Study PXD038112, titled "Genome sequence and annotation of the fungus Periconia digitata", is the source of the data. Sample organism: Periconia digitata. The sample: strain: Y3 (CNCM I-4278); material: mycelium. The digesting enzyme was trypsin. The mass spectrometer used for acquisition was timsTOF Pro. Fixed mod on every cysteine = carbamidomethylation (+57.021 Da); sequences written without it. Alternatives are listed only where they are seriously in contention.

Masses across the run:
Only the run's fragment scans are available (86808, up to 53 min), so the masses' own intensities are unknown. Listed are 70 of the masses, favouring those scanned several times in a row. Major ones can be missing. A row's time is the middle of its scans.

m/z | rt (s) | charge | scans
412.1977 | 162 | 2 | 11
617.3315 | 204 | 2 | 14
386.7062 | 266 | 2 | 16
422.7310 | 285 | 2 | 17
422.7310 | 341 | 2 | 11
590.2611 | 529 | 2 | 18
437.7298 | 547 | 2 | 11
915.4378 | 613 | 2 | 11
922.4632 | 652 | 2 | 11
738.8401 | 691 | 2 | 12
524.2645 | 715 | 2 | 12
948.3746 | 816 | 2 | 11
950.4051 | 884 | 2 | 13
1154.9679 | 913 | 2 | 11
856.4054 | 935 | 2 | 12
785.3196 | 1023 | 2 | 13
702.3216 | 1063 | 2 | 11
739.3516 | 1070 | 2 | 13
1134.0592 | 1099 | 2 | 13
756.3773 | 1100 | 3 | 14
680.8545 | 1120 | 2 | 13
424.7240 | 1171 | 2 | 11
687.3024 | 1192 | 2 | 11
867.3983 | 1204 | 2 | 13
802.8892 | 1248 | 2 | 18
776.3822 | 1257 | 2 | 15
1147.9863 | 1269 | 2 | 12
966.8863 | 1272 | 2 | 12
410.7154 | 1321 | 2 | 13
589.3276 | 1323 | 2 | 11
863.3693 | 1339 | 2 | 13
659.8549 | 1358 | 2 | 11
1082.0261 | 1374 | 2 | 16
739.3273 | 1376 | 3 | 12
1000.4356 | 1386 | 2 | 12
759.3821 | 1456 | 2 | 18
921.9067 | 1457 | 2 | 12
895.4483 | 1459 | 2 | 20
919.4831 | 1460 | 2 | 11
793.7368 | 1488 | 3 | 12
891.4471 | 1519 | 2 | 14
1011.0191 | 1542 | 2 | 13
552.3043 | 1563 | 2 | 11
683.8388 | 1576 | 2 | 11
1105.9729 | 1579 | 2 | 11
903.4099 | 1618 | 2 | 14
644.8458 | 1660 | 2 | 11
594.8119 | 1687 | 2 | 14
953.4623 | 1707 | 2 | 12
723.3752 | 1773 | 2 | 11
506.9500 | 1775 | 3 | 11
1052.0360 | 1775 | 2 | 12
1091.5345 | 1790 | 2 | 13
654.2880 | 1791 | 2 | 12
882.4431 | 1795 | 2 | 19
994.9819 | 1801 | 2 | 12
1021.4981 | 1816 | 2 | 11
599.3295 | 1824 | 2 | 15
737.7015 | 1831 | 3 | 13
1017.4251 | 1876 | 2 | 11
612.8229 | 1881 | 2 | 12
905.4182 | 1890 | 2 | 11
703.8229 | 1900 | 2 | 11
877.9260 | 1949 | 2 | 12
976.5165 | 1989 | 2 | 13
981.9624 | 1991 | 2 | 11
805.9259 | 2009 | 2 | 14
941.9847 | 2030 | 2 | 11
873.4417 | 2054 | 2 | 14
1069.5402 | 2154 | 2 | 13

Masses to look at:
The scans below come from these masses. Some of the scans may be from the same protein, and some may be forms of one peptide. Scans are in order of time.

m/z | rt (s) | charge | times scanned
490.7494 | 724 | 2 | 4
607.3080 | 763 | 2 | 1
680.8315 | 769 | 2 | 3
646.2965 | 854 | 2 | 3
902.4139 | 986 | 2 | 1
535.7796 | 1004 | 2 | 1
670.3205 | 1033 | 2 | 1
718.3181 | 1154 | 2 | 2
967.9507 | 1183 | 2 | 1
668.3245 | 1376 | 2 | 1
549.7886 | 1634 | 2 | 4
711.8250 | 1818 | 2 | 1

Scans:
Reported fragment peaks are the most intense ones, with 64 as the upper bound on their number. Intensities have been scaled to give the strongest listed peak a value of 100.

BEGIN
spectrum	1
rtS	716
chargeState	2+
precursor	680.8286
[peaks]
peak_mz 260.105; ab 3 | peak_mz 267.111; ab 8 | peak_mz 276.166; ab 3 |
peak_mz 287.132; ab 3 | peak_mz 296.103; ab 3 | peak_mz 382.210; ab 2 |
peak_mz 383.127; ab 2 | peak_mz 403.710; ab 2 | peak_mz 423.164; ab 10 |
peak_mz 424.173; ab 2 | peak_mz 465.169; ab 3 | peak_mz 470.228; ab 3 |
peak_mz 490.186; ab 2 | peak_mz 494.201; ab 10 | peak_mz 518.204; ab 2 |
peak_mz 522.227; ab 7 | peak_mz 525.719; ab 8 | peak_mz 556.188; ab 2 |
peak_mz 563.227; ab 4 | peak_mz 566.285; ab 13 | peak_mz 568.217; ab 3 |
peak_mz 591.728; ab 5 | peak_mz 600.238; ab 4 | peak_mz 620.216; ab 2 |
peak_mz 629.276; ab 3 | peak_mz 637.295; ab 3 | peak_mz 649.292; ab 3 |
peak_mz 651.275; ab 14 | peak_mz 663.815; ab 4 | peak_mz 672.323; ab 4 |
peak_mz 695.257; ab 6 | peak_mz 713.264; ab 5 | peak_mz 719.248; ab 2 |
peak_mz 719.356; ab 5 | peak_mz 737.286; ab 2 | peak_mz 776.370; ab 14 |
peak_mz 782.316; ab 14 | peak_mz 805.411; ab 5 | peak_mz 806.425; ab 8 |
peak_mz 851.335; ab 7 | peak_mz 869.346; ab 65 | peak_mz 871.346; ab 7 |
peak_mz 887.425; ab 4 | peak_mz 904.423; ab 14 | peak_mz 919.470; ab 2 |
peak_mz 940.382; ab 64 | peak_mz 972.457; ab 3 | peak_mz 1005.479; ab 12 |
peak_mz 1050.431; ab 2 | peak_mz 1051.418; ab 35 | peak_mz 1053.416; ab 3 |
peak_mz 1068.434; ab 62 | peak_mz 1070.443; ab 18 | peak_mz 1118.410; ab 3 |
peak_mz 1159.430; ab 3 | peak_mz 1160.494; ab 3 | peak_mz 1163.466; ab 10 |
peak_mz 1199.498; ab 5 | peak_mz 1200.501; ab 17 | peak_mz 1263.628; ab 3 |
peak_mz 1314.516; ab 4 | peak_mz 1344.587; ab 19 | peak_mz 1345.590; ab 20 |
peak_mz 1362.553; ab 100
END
Proposed peptides: no reliable match

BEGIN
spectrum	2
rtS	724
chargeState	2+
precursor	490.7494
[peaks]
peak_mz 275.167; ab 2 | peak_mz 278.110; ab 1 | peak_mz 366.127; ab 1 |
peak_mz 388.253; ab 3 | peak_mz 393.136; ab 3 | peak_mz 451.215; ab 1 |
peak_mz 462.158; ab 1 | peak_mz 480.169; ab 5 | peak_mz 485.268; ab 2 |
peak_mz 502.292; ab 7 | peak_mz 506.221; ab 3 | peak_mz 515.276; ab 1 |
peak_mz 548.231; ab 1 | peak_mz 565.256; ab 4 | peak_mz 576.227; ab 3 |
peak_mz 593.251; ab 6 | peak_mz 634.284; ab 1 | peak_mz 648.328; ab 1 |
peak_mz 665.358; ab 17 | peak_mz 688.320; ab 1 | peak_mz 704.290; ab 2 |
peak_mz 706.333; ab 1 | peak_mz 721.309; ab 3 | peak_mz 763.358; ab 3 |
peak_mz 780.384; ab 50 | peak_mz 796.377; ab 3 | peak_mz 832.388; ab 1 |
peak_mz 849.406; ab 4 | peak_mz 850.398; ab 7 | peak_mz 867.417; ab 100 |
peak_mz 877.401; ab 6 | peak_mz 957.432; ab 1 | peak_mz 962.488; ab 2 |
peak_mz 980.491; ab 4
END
Proposed peptides: unknown

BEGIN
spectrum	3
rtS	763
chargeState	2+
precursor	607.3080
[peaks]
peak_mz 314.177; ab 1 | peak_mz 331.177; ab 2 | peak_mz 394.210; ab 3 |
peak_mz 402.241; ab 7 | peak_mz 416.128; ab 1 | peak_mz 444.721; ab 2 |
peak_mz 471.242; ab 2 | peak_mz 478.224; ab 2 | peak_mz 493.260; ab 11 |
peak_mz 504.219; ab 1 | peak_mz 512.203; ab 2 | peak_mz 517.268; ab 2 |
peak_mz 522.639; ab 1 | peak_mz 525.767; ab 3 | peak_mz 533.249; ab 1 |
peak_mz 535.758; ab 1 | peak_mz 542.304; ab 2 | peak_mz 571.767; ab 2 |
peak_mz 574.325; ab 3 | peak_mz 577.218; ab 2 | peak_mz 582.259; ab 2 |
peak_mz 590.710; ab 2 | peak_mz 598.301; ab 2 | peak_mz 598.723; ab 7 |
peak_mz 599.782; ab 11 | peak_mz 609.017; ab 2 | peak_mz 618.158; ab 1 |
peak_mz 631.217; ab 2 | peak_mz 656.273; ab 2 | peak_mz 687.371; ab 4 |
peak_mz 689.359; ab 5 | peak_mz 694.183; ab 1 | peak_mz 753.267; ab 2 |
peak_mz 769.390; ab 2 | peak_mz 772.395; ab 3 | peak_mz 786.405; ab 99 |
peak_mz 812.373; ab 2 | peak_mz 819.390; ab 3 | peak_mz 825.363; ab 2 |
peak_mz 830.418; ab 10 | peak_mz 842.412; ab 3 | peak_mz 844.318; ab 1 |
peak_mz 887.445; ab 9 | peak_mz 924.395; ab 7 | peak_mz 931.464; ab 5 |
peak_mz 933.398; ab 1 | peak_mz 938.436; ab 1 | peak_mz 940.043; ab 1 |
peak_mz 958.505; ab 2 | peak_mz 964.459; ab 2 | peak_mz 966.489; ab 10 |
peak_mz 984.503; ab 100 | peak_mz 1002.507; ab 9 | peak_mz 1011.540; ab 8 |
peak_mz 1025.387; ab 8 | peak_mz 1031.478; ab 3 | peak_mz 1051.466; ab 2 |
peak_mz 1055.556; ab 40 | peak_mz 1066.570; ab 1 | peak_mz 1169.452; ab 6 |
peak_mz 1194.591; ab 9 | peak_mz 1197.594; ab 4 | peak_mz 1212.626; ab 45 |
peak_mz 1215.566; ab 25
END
Proposed peptides:
1. SAAPTPDTAAVGR: 99%
Source protein: Uncharacterized protein (PDIGIT_LOCUS13612, A0A9W4UT11)
Explained peaks: 314.177 (y(3)-NH3) | 402.241 (y(4)) | 574.325 (y(6)) | 598.301 (parent-H2O++) | 689.359 (y(7)) | 769.390 (y(8)-NH3) | 786.405 (y(8)) | 812.373 (b(9)) | 887.445 (y(9)) | 964.459 (b(11)-H2O) | 966.489 (y(10)-H2O) | 984.503 (y(10)) | 1055.556 (y(11))

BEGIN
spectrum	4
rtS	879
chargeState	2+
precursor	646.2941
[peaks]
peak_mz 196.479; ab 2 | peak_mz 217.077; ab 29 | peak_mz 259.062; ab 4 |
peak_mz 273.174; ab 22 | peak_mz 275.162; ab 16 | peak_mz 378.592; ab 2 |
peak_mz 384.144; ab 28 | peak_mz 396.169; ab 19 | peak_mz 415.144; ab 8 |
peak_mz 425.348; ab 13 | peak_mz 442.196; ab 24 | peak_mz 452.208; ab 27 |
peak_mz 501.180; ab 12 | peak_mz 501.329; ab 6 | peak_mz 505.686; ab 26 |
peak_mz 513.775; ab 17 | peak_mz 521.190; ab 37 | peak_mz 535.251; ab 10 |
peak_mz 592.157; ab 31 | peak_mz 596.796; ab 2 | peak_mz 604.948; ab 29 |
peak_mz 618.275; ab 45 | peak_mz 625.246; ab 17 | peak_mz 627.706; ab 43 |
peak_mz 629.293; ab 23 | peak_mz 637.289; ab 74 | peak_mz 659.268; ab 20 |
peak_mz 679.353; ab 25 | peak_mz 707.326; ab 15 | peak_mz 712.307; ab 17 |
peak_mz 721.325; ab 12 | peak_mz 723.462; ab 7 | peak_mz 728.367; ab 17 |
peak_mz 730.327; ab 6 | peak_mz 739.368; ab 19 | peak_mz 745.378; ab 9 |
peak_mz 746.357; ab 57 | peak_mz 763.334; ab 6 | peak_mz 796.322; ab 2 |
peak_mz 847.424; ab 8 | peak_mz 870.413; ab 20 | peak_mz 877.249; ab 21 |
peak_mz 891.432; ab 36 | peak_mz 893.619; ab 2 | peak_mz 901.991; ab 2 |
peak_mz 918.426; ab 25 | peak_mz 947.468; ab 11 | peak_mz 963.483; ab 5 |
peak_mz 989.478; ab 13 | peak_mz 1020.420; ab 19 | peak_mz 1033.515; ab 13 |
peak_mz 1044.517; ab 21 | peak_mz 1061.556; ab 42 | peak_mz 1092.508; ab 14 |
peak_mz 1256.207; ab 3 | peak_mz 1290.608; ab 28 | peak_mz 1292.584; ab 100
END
Proposed peptides:
1. EESSLQSCVPR: 25%
Source protein: HIT domain-containing protein (PDIGIT_LOCUS862, A0A9W4U2K0), if the peptide is right
Explained peaks: 415.144 (b(4)-H2O) | 637.289 (parent-H2O++) | 746.357 (y(6)) | 1020.420 (b(9)) | 1033.515 (y(9))

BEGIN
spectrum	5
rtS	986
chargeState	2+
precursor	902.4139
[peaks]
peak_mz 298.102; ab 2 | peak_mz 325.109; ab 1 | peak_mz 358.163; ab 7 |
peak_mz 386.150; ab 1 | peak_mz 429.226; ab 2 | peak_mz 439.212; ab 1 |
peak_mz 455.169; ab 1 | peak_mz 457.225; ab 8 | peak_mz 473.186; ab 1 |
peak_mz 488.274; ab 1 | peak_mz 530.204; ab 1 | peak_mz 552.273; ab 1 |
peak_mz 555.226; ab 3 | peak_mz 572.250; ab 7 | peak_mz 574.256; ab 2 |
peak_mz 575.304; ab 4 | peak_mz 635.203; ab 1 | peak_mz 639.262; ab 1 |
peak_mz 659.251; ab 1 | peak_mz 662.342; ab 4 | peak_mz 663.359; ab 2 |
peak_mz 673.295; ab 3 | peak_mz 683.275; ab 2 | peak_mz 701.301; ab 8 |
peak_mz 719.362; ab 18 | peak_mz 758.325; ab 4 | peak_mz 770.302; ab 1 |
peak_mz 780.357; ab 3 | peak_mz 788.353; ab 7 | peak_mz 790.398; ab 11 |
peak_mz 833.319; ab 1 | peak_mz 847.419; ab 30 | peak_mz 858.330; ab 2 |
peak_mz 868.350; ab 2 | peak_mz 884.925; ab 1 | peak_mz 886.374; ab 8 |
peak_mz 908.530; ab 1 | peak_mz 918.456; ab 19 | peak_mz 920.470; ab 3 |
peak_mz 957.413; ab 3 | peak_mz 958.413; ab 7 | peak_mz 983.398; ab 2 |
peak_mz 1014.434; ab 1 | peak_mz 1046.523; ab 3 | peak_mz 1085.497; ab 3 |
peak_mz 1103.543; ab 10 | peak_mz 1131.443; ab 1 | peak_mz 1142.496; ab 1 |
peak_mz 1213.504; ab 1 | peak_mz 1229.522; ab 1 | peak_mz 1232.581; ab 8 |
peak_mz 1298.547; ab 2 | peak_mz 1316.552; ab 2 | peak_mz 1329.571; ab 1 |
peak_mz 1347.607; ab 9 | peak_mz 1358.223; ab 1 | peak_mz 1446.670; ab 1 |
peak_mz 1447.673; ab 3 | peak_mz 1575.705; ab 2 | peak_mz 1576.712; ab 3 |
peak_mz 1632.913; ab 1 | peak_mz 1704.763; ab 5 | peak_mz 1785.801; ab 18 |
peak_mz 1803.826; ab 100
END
Proposed peptides:
1. VEEVDEGQAGAGSSLAER: 99%
Source protein: Uncharacterized protein (PDIGIT_LOCUS14682, A0A9W4USZ0)
Explained peaks: 358.163 (b(3)) | 439.212 (b(4)-H2O) | 457.225 (b(4)) | 473.186 (internal EEVD) | 488.274 (y(4)) | 552.273 (y(12)++) | 572.250 (b(5)) | 575.304 (y(5)) | 662.342 (y(6)) | 683.275 (b(6)-H2O) | 701.301 (b(6)) | 719.362 (y(7)) | 758.325 (b(7)) | 788.353 (y(16)++) | 790.398 (y(8)) | 847.419 (y(9)) | 868.350 (b(8)-H2O) | 886.374 (b(8)) | 918.456 (y(10)) | 957.413 (b(9)) | 1014.434 (b(10)) | 1046.523 (y(11)) | 1103.543 (y(12)) | 1142.496 (b(12)) | 1229.522 (b(13)) | 1232.581 (y(13)) | 1298.547 (b(14)-H2O) | 1316.552 (b(14)) | 1329.571 (y(14)-H2O) | 1347.607 (y(14)) | 1446.670 (y(15)) | 1575.705 (y(16)) | 1576.712 (y(16) isotope) | 1704.763 (y(17)) | 1803.826 (parent)

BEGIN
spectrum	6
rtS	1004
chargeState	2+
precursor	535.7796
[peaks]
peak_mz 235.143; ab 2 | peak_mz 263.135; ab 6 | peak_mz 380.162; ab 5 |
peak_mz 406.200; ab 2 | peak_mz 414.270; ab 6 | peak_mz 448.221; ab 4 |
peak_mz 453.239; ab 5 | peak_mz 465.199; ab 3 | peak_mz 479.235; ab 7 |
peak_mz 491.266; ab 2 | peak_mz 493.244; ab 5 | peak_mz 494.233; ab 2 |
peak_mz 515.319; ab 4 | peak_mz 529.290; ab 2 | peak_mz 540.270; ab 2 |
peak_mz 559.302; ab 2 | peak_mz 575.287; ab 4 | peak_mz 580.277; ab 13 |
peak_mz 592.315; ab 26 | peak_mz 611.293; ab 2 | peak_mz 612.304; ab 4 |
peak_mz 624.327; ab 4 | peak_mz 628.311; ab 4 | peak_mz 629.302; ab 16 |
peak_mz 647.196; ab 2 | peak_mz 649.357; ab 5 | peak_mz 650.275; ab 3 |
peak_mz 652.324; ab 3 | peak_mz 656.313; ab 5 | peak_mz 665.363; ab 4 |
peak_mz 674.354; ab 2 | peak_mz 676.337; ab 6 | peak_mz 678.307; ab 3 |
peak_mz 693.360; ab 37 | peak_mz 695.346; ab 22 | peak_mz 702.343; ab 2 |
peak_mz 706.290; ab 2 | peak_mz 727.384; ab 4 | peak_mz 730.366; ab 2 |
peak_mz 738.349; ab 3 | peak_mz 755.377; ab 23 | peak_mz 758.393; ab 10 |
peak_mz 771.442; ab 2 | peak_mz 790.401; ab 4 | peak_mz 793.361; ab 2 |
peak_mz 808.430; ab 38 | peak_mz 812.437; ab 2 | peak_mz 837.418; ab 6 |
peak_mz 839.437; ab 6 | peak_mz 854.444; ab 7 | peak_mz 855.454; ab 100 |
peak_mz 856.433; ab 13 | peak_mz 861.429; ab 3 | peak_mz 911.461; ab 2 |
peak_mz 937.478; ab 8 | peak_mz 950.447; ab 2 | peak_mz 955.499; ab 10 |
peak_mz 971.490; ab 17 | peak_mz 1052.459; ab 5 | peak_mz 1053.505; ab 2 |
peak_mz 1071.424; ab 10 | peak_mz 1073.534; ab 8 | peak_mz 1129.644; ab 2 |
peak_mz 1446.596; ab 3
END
Proposed peptides:
1. VYLNQHVTP: 99%
Source protein: Uncharacterized protein (PDIGIT_LOCUS1752, A0A9W4XKT0)
Explained peaks: 235.143 (a(2)) | 263.135 (b(2)) | 380.162 (internal NQH) | 453.239 (y(4)) | 479.235 (internal NQHV) | 678.307 (y(6)-NH3) | 695.346 (y(6)) | 727.384 (a(6)) | 738.349 (b(6)-NH3) | 755.377 (b(6)) | 790.401 (y(7)-H2O) | 808.430 (y(7)) | 837.418 (b(7)-NH3) | 854.444 (b(7)) | 937.478 (b(8)-H2O) | 955.499 (b(8)) | 971.490 (y(8))

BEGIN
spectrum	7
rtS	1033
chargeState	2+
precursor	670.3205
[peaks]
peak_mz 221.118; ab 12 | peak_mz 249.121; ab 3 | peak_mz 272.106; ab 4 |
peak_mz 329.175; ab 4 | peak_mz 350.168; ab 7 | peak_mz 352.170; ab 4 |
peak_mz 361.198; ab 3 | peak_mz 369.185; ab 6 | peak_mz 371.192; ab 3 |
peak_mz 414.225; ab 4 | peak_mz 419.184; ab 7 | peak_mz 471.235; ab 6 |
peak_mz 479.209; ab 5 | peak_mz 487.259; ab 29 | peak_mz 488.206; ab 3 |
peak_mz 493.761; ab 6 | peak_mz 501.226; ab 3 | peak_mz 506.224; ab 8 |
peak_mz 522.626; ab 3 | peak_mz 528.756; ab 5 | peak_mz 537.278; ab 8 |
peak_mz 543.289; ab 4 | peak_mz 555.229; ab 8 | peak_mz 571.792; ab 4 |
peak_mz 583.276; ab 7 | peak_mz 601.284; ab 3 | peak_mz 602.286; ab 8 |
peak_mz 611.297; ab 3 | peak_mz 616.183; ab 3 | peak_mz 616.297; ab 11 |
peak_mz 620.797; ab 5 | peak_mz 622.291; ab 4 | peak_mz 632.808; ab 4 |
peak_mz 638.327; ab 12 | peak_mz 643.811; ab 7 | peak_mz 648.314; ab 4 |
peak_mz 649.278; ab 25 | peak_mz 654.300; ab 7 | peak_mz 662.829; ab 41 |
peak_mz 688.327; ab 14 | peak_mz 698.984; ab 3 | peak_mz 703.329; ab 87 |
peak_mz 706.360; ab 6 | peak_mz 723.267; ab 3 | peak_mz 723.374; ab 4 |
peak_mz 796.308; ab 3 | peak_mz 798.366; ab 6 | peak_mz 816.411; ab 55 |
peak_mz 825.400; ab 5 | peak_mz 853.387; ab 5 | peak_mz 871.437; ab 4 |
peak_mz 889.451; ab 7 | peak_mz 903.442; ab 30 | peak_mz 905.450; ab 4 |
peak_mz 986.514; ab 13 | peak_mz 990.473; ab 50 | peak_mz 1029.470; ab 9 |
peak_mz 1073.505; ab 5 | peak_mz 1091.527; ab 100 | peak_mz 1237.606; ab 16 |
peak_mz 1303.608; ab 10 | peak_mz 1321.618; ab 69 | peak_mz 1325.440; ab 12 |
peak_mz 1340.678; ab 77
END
Proposed peptides:
1. TFTSSLSEPNTR: 99%
Source protein: CENP-V/GFA domain-containing protein (PDIGIT_LOCUS12757, A0A9W4URD9)
Explained peaks: 249.121 (b(2)) | 350.168 (b(3)) | 352.170 (y(6)++) | 419.184 (b(4)-H2O) | 487.259 (y(4)) | 506.224 (b(5)-H2O) | 616.297 (y(5)) | 703.329 (y(6)) | 816.411 (y(7)) | 853.387 (b(8)) | 903.442 (y(8)) | 990.473 (y(9)) | 1073.505 (y(10)-H2O) | 1091.527 (y(10))

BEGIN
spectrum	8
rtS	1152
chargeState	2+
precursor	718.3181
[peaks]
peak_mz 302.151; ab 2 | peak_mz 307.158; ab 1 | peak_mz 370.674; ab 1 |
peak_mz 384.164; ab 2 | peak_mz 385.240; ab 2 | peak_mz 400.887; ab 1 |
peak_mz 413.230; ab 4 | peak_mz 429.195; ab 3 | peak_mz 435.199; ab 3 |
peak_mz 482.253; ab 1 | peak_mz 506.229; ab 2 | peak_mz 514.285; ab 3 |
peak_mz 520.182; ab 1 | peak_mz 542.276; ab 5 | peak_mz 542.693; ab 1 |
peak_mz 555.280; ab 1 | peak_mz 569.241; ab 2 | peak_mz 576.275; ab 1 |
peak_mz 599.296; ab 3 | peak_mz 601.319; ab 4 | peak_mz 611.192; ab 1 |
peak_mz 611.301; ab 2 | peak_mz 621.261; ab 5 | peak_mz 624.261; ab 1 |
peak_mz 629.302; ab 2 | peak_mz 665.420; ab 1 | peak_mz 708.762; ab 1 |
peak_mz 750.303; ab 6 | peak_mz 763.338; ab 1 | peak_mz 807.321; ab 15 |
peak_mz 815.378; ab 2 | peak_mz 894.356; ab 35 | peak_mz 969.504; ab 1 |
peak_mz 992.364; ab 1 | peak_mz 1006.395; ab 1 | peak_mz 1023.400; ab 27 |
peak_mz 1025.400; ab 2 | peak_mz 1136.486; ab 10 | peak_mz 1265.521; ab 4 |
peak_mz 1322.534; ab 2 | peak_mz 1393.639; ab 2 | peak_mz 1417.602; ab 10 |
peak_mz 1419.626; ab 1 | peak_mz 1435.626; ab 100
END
Proposed peptides:
1. IGELESGEDAEMR: 99%
Source protein: CENP-V/GFA domain-containing protein (PDIGIT_LOCUS12757, A0A9W4URD9)
Explained peaks: 385.240 (a(4)) | 413.230 (b(4)) | 429.195 (internal GELE) | 435.199 (y(3)) | 506.229 (y(4)) | 514.285 (a(5)) | 542.276 (b(5)) | 601.319 (a(6)) | 611.301 (b(6)-H2O) | 621.261 (y(5)) | 624.261 (y(11)-H2O++) | 629.302 (b(6)) | 750.303 (y(6)) | 807.321 (y(7)) | 815.378 (b(8)) | 894.356 (y(8)) | 1023.400 (y(9)) | 1136.486 (y(10)) | 1265.521 (y(11)) | 1322.534 (y(12)) | 1435.626 (parent)

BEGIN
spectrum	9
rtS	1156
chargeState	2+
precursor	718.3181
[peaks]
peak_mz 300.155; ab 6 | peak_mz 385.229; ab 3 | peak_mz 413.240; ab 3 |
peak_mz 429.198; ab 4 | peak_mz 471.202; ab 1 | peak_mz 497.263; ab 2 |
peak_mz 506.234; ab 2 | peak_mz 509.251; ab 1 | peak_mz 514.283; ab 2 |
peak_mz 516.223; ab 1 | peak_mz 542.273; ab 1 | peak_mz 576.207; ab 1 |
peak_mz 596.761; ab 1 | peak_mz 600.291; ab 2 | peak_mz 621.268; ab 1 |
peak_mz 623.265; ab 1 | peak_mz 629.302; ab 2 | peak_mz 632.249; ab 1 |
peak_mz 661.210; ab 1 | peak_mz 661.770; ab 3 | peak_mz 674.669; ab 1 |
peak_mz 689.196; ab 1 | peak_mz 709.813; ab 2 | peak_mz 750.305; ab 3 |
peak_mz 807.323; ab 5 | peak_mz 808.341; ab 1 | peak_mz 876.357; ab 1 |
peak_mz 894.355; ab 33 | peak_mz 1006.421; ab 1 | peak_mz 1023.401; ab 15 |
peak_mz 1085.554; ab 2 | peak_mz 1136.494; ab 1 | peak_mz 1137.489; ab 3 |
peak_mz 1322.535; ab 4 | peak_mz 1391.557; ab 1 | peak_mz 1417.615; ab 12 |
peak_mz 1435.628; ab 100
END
Same precursor as scan 8 and at about the same time. Shared peaks include scan 8's y(4), y(5), y(6), y(7), y(8), y(9), y(10) and y(12).
Proposed peptides:
1. IGELESGEDAEMR: 99%
Source protein: CENP-V/GFA domain-containing protein (PDIGIT_LOCUS12757, A0A9W4URD9)
Explained peaks: 300.155 (b(3)) | 413.240 (b(4)) | 429.198 (internal GELE) | 506.234 (y(4)) | 514.283 (a(5)) | 542.273 (b(5)) | 621.268 (y(5)) | 629.302 (b(6)) | 661.770 (y(12)++) | 709.813 (parent-NH3++) | 750.305 (y(6)) | 807.323 (y(7)) | 876.357 (y(8)-H2O) | 894.355 (y(8)) | 1023.401 (y(9)) | 1136.494 (y(10)) | 1322.535 (y(12)) | 1435.628 (parent)

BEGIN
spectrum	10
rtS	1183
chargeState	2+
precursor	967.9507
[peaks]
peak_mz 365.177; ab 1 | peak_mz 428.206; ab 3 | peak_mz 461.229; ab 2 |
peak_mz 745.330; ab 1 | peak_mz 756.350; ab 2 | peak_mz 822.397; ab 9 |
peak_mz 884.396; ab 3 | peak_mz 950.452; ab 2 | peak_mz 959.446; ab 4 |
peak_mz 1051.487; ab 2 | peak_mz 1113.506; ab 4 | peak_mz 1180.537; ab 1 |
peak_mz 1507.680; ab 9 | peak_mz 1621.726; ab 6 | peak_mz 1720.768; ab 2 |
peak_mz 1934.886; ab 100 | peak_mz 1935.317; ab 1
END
Proposed peptides:
1. EALNPTEETQPYTAENK: 90%
Source protein: Meiotically up-regulated gene 190 protein (PDIGIT_LOCUS14619, A0A9W4XZ57)
Explained peaks: 428.206 (b(4)) | 461.229 (y(4)) | 745.330 (y(13)-H2O++) | 822.397 (y(7)) | 884.396 (b(8)) | 950.452 (y(8)) | 959.446 (parent-NH3++) | 1051.487 (y(9)) | 1113.506 (b(10)) | 1180.537 (y(10)) | 1507.680 (y(13)) | 1621.726 (y(14)) | 1934.886 (parent)

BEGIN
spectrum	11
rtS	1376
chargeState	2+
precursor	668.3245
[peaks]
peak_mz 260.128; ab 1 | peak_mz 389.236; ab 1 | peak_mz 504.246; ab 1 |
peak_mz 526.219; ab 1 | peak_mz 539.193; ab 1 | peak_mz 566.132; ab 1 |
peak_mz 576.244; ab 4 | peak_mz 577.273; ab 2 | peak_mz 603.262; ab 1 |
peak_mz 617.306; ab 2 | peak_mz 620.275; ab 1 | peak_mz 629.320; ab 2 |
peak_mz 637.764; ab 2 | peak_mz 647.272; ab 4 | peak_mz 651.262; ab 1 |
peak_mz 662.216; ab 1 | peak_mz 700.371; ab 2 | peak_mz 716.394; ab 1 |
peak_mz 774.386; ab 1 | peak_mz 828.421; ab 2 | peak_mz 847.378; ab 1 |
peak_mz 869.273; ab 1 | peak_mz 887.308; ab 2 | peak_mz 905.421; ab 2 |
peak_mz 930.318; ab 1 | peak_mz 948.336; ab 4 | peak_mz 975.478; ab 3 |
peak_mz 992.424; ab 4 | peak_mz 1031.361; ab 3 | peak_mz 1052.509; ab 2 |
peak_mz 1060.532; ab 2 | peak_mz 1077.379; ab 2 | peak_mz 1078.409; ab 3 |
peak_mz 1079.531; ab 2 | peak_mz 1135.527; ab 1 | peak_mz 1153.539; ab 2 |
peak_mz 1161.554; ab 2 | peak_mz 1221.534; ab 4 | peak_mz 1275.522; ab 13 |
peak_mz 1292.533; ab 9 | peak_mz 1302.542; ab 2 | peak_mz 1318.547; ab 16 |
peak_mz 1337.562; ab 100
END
Proposed peptides:
1. TSATFAQLPDER: 60%
Source protein: CENP-V/GFA domain-containing protein (PDIGIT_LOCUS12757, A0A9W4URD9), if the peptide is right
Explained peaks: 260.128 (b(3)) | 629.320 (y(5)) | 828.421 (y(7)) | 975.478 (y(8)) | 1161.554 (b(11))

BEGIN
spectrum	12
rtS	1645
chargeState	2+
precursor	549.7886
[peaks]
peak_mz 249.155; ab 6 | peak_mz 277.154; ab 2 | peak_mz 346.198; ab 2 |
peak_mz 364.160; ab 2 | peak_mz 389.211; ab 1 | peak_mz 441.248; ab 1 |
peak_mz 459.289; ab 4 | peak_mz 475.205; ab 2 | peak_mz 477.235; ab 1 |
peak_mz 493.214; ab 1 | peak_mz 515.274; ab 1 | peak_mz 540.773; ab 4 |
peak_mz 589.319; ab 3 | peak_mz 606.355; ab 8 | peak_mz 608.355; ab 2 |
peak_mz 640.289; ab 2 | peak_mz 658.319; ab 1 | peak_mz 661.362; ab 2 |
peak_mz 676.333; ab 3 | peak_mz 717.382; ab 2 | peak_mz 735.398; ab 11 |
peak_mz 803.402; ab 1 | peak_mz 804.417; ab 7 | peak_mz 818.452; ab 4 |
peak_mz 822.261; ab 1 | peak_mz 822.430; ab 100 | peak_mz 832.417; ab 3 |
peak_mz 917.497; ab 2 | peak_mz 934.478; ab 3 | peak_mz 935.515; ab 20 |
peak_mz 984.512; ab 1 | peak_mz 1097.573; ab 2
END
Proposed peptides:
1. YLSEFLAQK: 99%
Source protein: Uncharacterized protein (PDIGIT_LOCUS1752, A0A9W4XKT0)
Explained peaks: 249.155 (a(2)) | 277.154 (b(2)) | 459.289 (y(4)) | 606.355 (y(5)) | 640.289 (b(5)) | 717.382 (y(6)-H2O) | 735.398 (y(6)) | 804.417 (y(7)-H2O) | 822.430 (y(7)) | 917.497 (y(8)-H2O) | 935.515 (y(8))

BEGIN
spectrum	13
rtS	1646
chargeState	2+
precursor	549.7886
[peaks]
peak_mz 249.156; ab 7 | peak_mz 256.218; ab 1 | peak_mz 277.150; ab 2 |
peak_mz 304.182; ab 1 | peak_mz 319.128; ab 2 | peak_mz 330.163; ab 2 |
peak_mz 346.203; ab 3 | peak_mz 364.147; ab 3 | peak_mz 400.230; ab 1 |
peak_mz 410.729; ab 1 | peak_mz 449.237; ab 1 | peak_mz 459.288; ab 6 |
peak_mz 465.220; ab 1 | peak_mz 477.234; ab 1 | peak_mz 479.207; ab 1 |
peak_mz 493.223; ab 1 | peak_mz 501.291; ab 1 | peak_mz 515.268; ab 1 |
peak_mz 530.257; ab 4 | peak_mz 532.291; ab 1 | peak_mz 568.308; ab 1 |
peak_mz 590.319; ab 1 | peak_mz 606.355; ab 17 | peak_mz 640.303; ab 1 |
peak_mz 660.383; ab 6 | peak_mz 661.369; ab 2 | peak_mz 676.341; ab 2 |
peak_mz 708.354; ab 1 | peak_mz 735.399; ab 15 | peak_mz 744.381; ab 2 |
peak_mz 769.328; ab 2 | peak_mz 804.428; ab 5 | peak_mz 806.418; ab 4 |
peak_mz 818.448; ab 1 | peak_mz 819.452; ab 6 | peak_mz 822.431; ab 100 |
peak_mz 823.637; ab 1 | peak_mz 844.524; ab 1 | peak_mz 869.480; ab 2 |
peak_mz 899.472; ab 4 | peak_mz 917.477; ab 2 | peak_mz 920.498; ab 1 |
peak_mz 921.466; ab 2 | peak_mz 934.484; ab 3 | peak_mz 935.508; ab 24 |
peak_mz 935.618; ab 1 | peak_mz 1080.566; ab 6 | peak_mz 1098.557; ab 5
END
The same precursor as scan 12 and at about the same time. Shared peaks include that scan's b(2), b(5), y(4), y(5), y(6), y(7) and y(8).
Proposed peptides:
1. YLSEFLAQK: 99%
Source protein: Uncharacterized protein (PDIGIT_LOCUS1752, A0A9W4XKT0)
Explained peaks: 249.156 (a(2)) | 277.150 (b(2)) | 330.163 (internal LSE) | 346.203 (y(3)) | 364.147 (internal SEF) | 459.288 (y(4)) | 493.223 (b(4)) | 606.355 (y(5)) | 640.303 (b(5)) | 735.399 (y(6)) | 804.428 (y(7)-H2O) | 806.418 (b(7)-H2O) | 822.431 (y(7)) | 935.508 (y(8))

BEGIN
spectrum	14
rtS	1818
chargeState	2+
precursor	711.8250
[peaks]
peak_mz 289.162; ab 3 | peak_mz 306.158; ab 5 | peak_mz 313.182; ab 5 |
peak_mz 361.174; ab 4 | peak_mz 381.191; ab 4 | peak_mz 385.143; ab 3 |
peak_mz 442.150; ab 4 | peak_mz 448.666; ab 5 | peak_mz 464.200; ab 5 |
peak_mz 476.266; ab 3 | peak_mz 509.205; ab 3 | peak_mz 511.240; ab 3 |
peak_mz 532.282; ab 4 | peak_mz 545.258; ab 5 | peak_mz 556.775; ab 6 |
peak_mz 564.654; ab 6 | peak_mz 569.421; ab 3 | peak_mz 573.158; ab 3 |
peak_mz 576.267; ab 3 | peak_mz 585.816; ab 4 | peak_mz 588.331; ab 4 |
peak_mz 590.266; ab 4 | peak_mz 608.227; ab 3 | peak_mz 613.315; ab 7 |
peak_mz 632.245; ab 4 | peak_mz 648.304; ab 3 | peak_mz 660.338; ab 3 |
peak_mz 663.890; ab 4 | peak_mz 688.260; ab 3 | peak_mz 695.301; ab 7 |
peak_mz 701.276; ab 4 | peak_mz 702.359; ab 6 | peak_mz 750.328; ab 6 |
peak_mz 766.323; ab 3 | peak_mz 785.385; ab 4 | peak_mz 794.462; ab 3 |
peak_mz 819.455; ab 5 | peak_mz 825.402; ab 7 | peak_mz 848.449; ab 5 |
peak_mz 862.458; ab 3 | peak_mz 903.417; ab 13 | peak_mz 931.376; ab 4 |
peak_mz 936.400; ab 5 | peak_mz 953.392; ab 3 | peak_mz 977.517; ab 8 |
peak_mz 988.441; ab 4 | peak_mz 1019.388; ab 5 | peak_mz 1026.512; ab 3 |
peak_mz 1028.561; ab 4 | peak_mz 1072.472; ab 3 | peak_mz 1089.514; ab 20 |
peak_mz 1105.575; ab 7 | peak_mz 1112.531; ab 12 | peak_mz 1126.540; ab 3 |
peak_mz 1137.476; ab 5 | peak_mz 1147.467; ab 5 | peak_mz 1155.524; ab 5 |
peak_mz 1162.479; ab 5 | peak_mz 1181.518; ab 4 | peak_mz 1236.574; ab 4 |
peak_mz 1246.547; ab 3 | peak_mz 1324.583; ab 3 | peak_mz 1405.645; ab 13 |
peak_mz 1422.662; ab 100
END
Proposed peptides:
1. WFWENQGSVNR: 99%
Source protein: Uncharacterized protein (PDIGIT_LOCUS13612, A0A9W4UT11)
Explained peaks: 289.162 (y(2)) | 306.158 (a(2)) | 532.282 (y(5)) | 545.258 (y(9)++) | 660.338 (y(6)) | 903.417 (y(8)) | 931.376 (b(7)-NH3) | 1072.472 (y(9)-NH3) | 1089.514 (y(9)) | 1236.574 (y(10)) | 1422.662 (parent)

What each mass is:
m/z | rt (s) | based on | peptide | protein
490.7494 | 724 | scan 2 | not assigned | -
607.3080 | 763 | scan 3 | SAAPTPDTAAVGR | Uncharacterized protein (A0A9W4UT11)
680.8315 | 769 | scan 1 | not assigned | -
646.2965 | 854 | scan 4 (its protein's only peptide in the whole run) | EESSLQSCVPR (only a guess) | HIT domain-containing protein (A0A9W4U2K0), if the peptide is right (rests on one peptide)
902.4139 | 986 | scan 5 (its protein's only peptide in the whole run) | VEEVDEGQAGAGSSLAER | Uncharacterized protein (A0A9W4USZ0) (rests on one peptide)
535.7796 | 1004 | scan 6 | VYLNQHVTP | Uncharacterized protein (A0A9W4XKT0)
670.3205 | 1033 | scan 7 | TFTSSLSEPNTR | CENP-V/GFA domain-containing protein (A0A9W4URD9)
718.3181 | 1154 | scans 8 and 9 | IGELESGEDAEMR | CENP-V/GFA domain-containing protein (A0A9W4URD9)
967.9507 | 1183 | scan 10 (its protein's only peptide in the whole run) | EALNPTEETQPYTAENK | Meiotically up-regulated gene 190 protein (A0A9W4XZ57) (rests on one peptide)
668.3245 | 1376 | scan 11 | TSATFAQLPDER (uncertain) | CENP-V/GFA domain-containing protein (A0A9W4URD9), if the peptide is right
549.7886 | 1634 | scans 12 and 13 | YLSEFLAQK | Uncharacterized protein (A0A9W4XKT0)
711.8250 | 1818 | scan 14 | WFWENQGSVNR | Uncharacterized protein (A0A9W4UT11)

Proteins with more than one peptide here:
- Scans 3 and 14: 2 peptides of Uncharacterized protein (PDIGIT_LOCUS13612, A0A9W4UT11). These scans cover residues 479-491 and 583-593 of its 622 residues.
- Scans 6, 12 and 13: 2 peptides of Uncharacterized protein (PDIGIT_LOCUS1752, A0A9W4XKT0). These scans cover residues 112-120 and 140-148 of its 154 residues.
- Scans 7, 8 and 9: 2 peptides of CENP-V/GFA domain-containing protein (PDIGIT_LOCUS12757, A0A9W4URD9). These scans cover residues 78-89 and 227-239 of its 241 residues. Scan 11 may belong here too.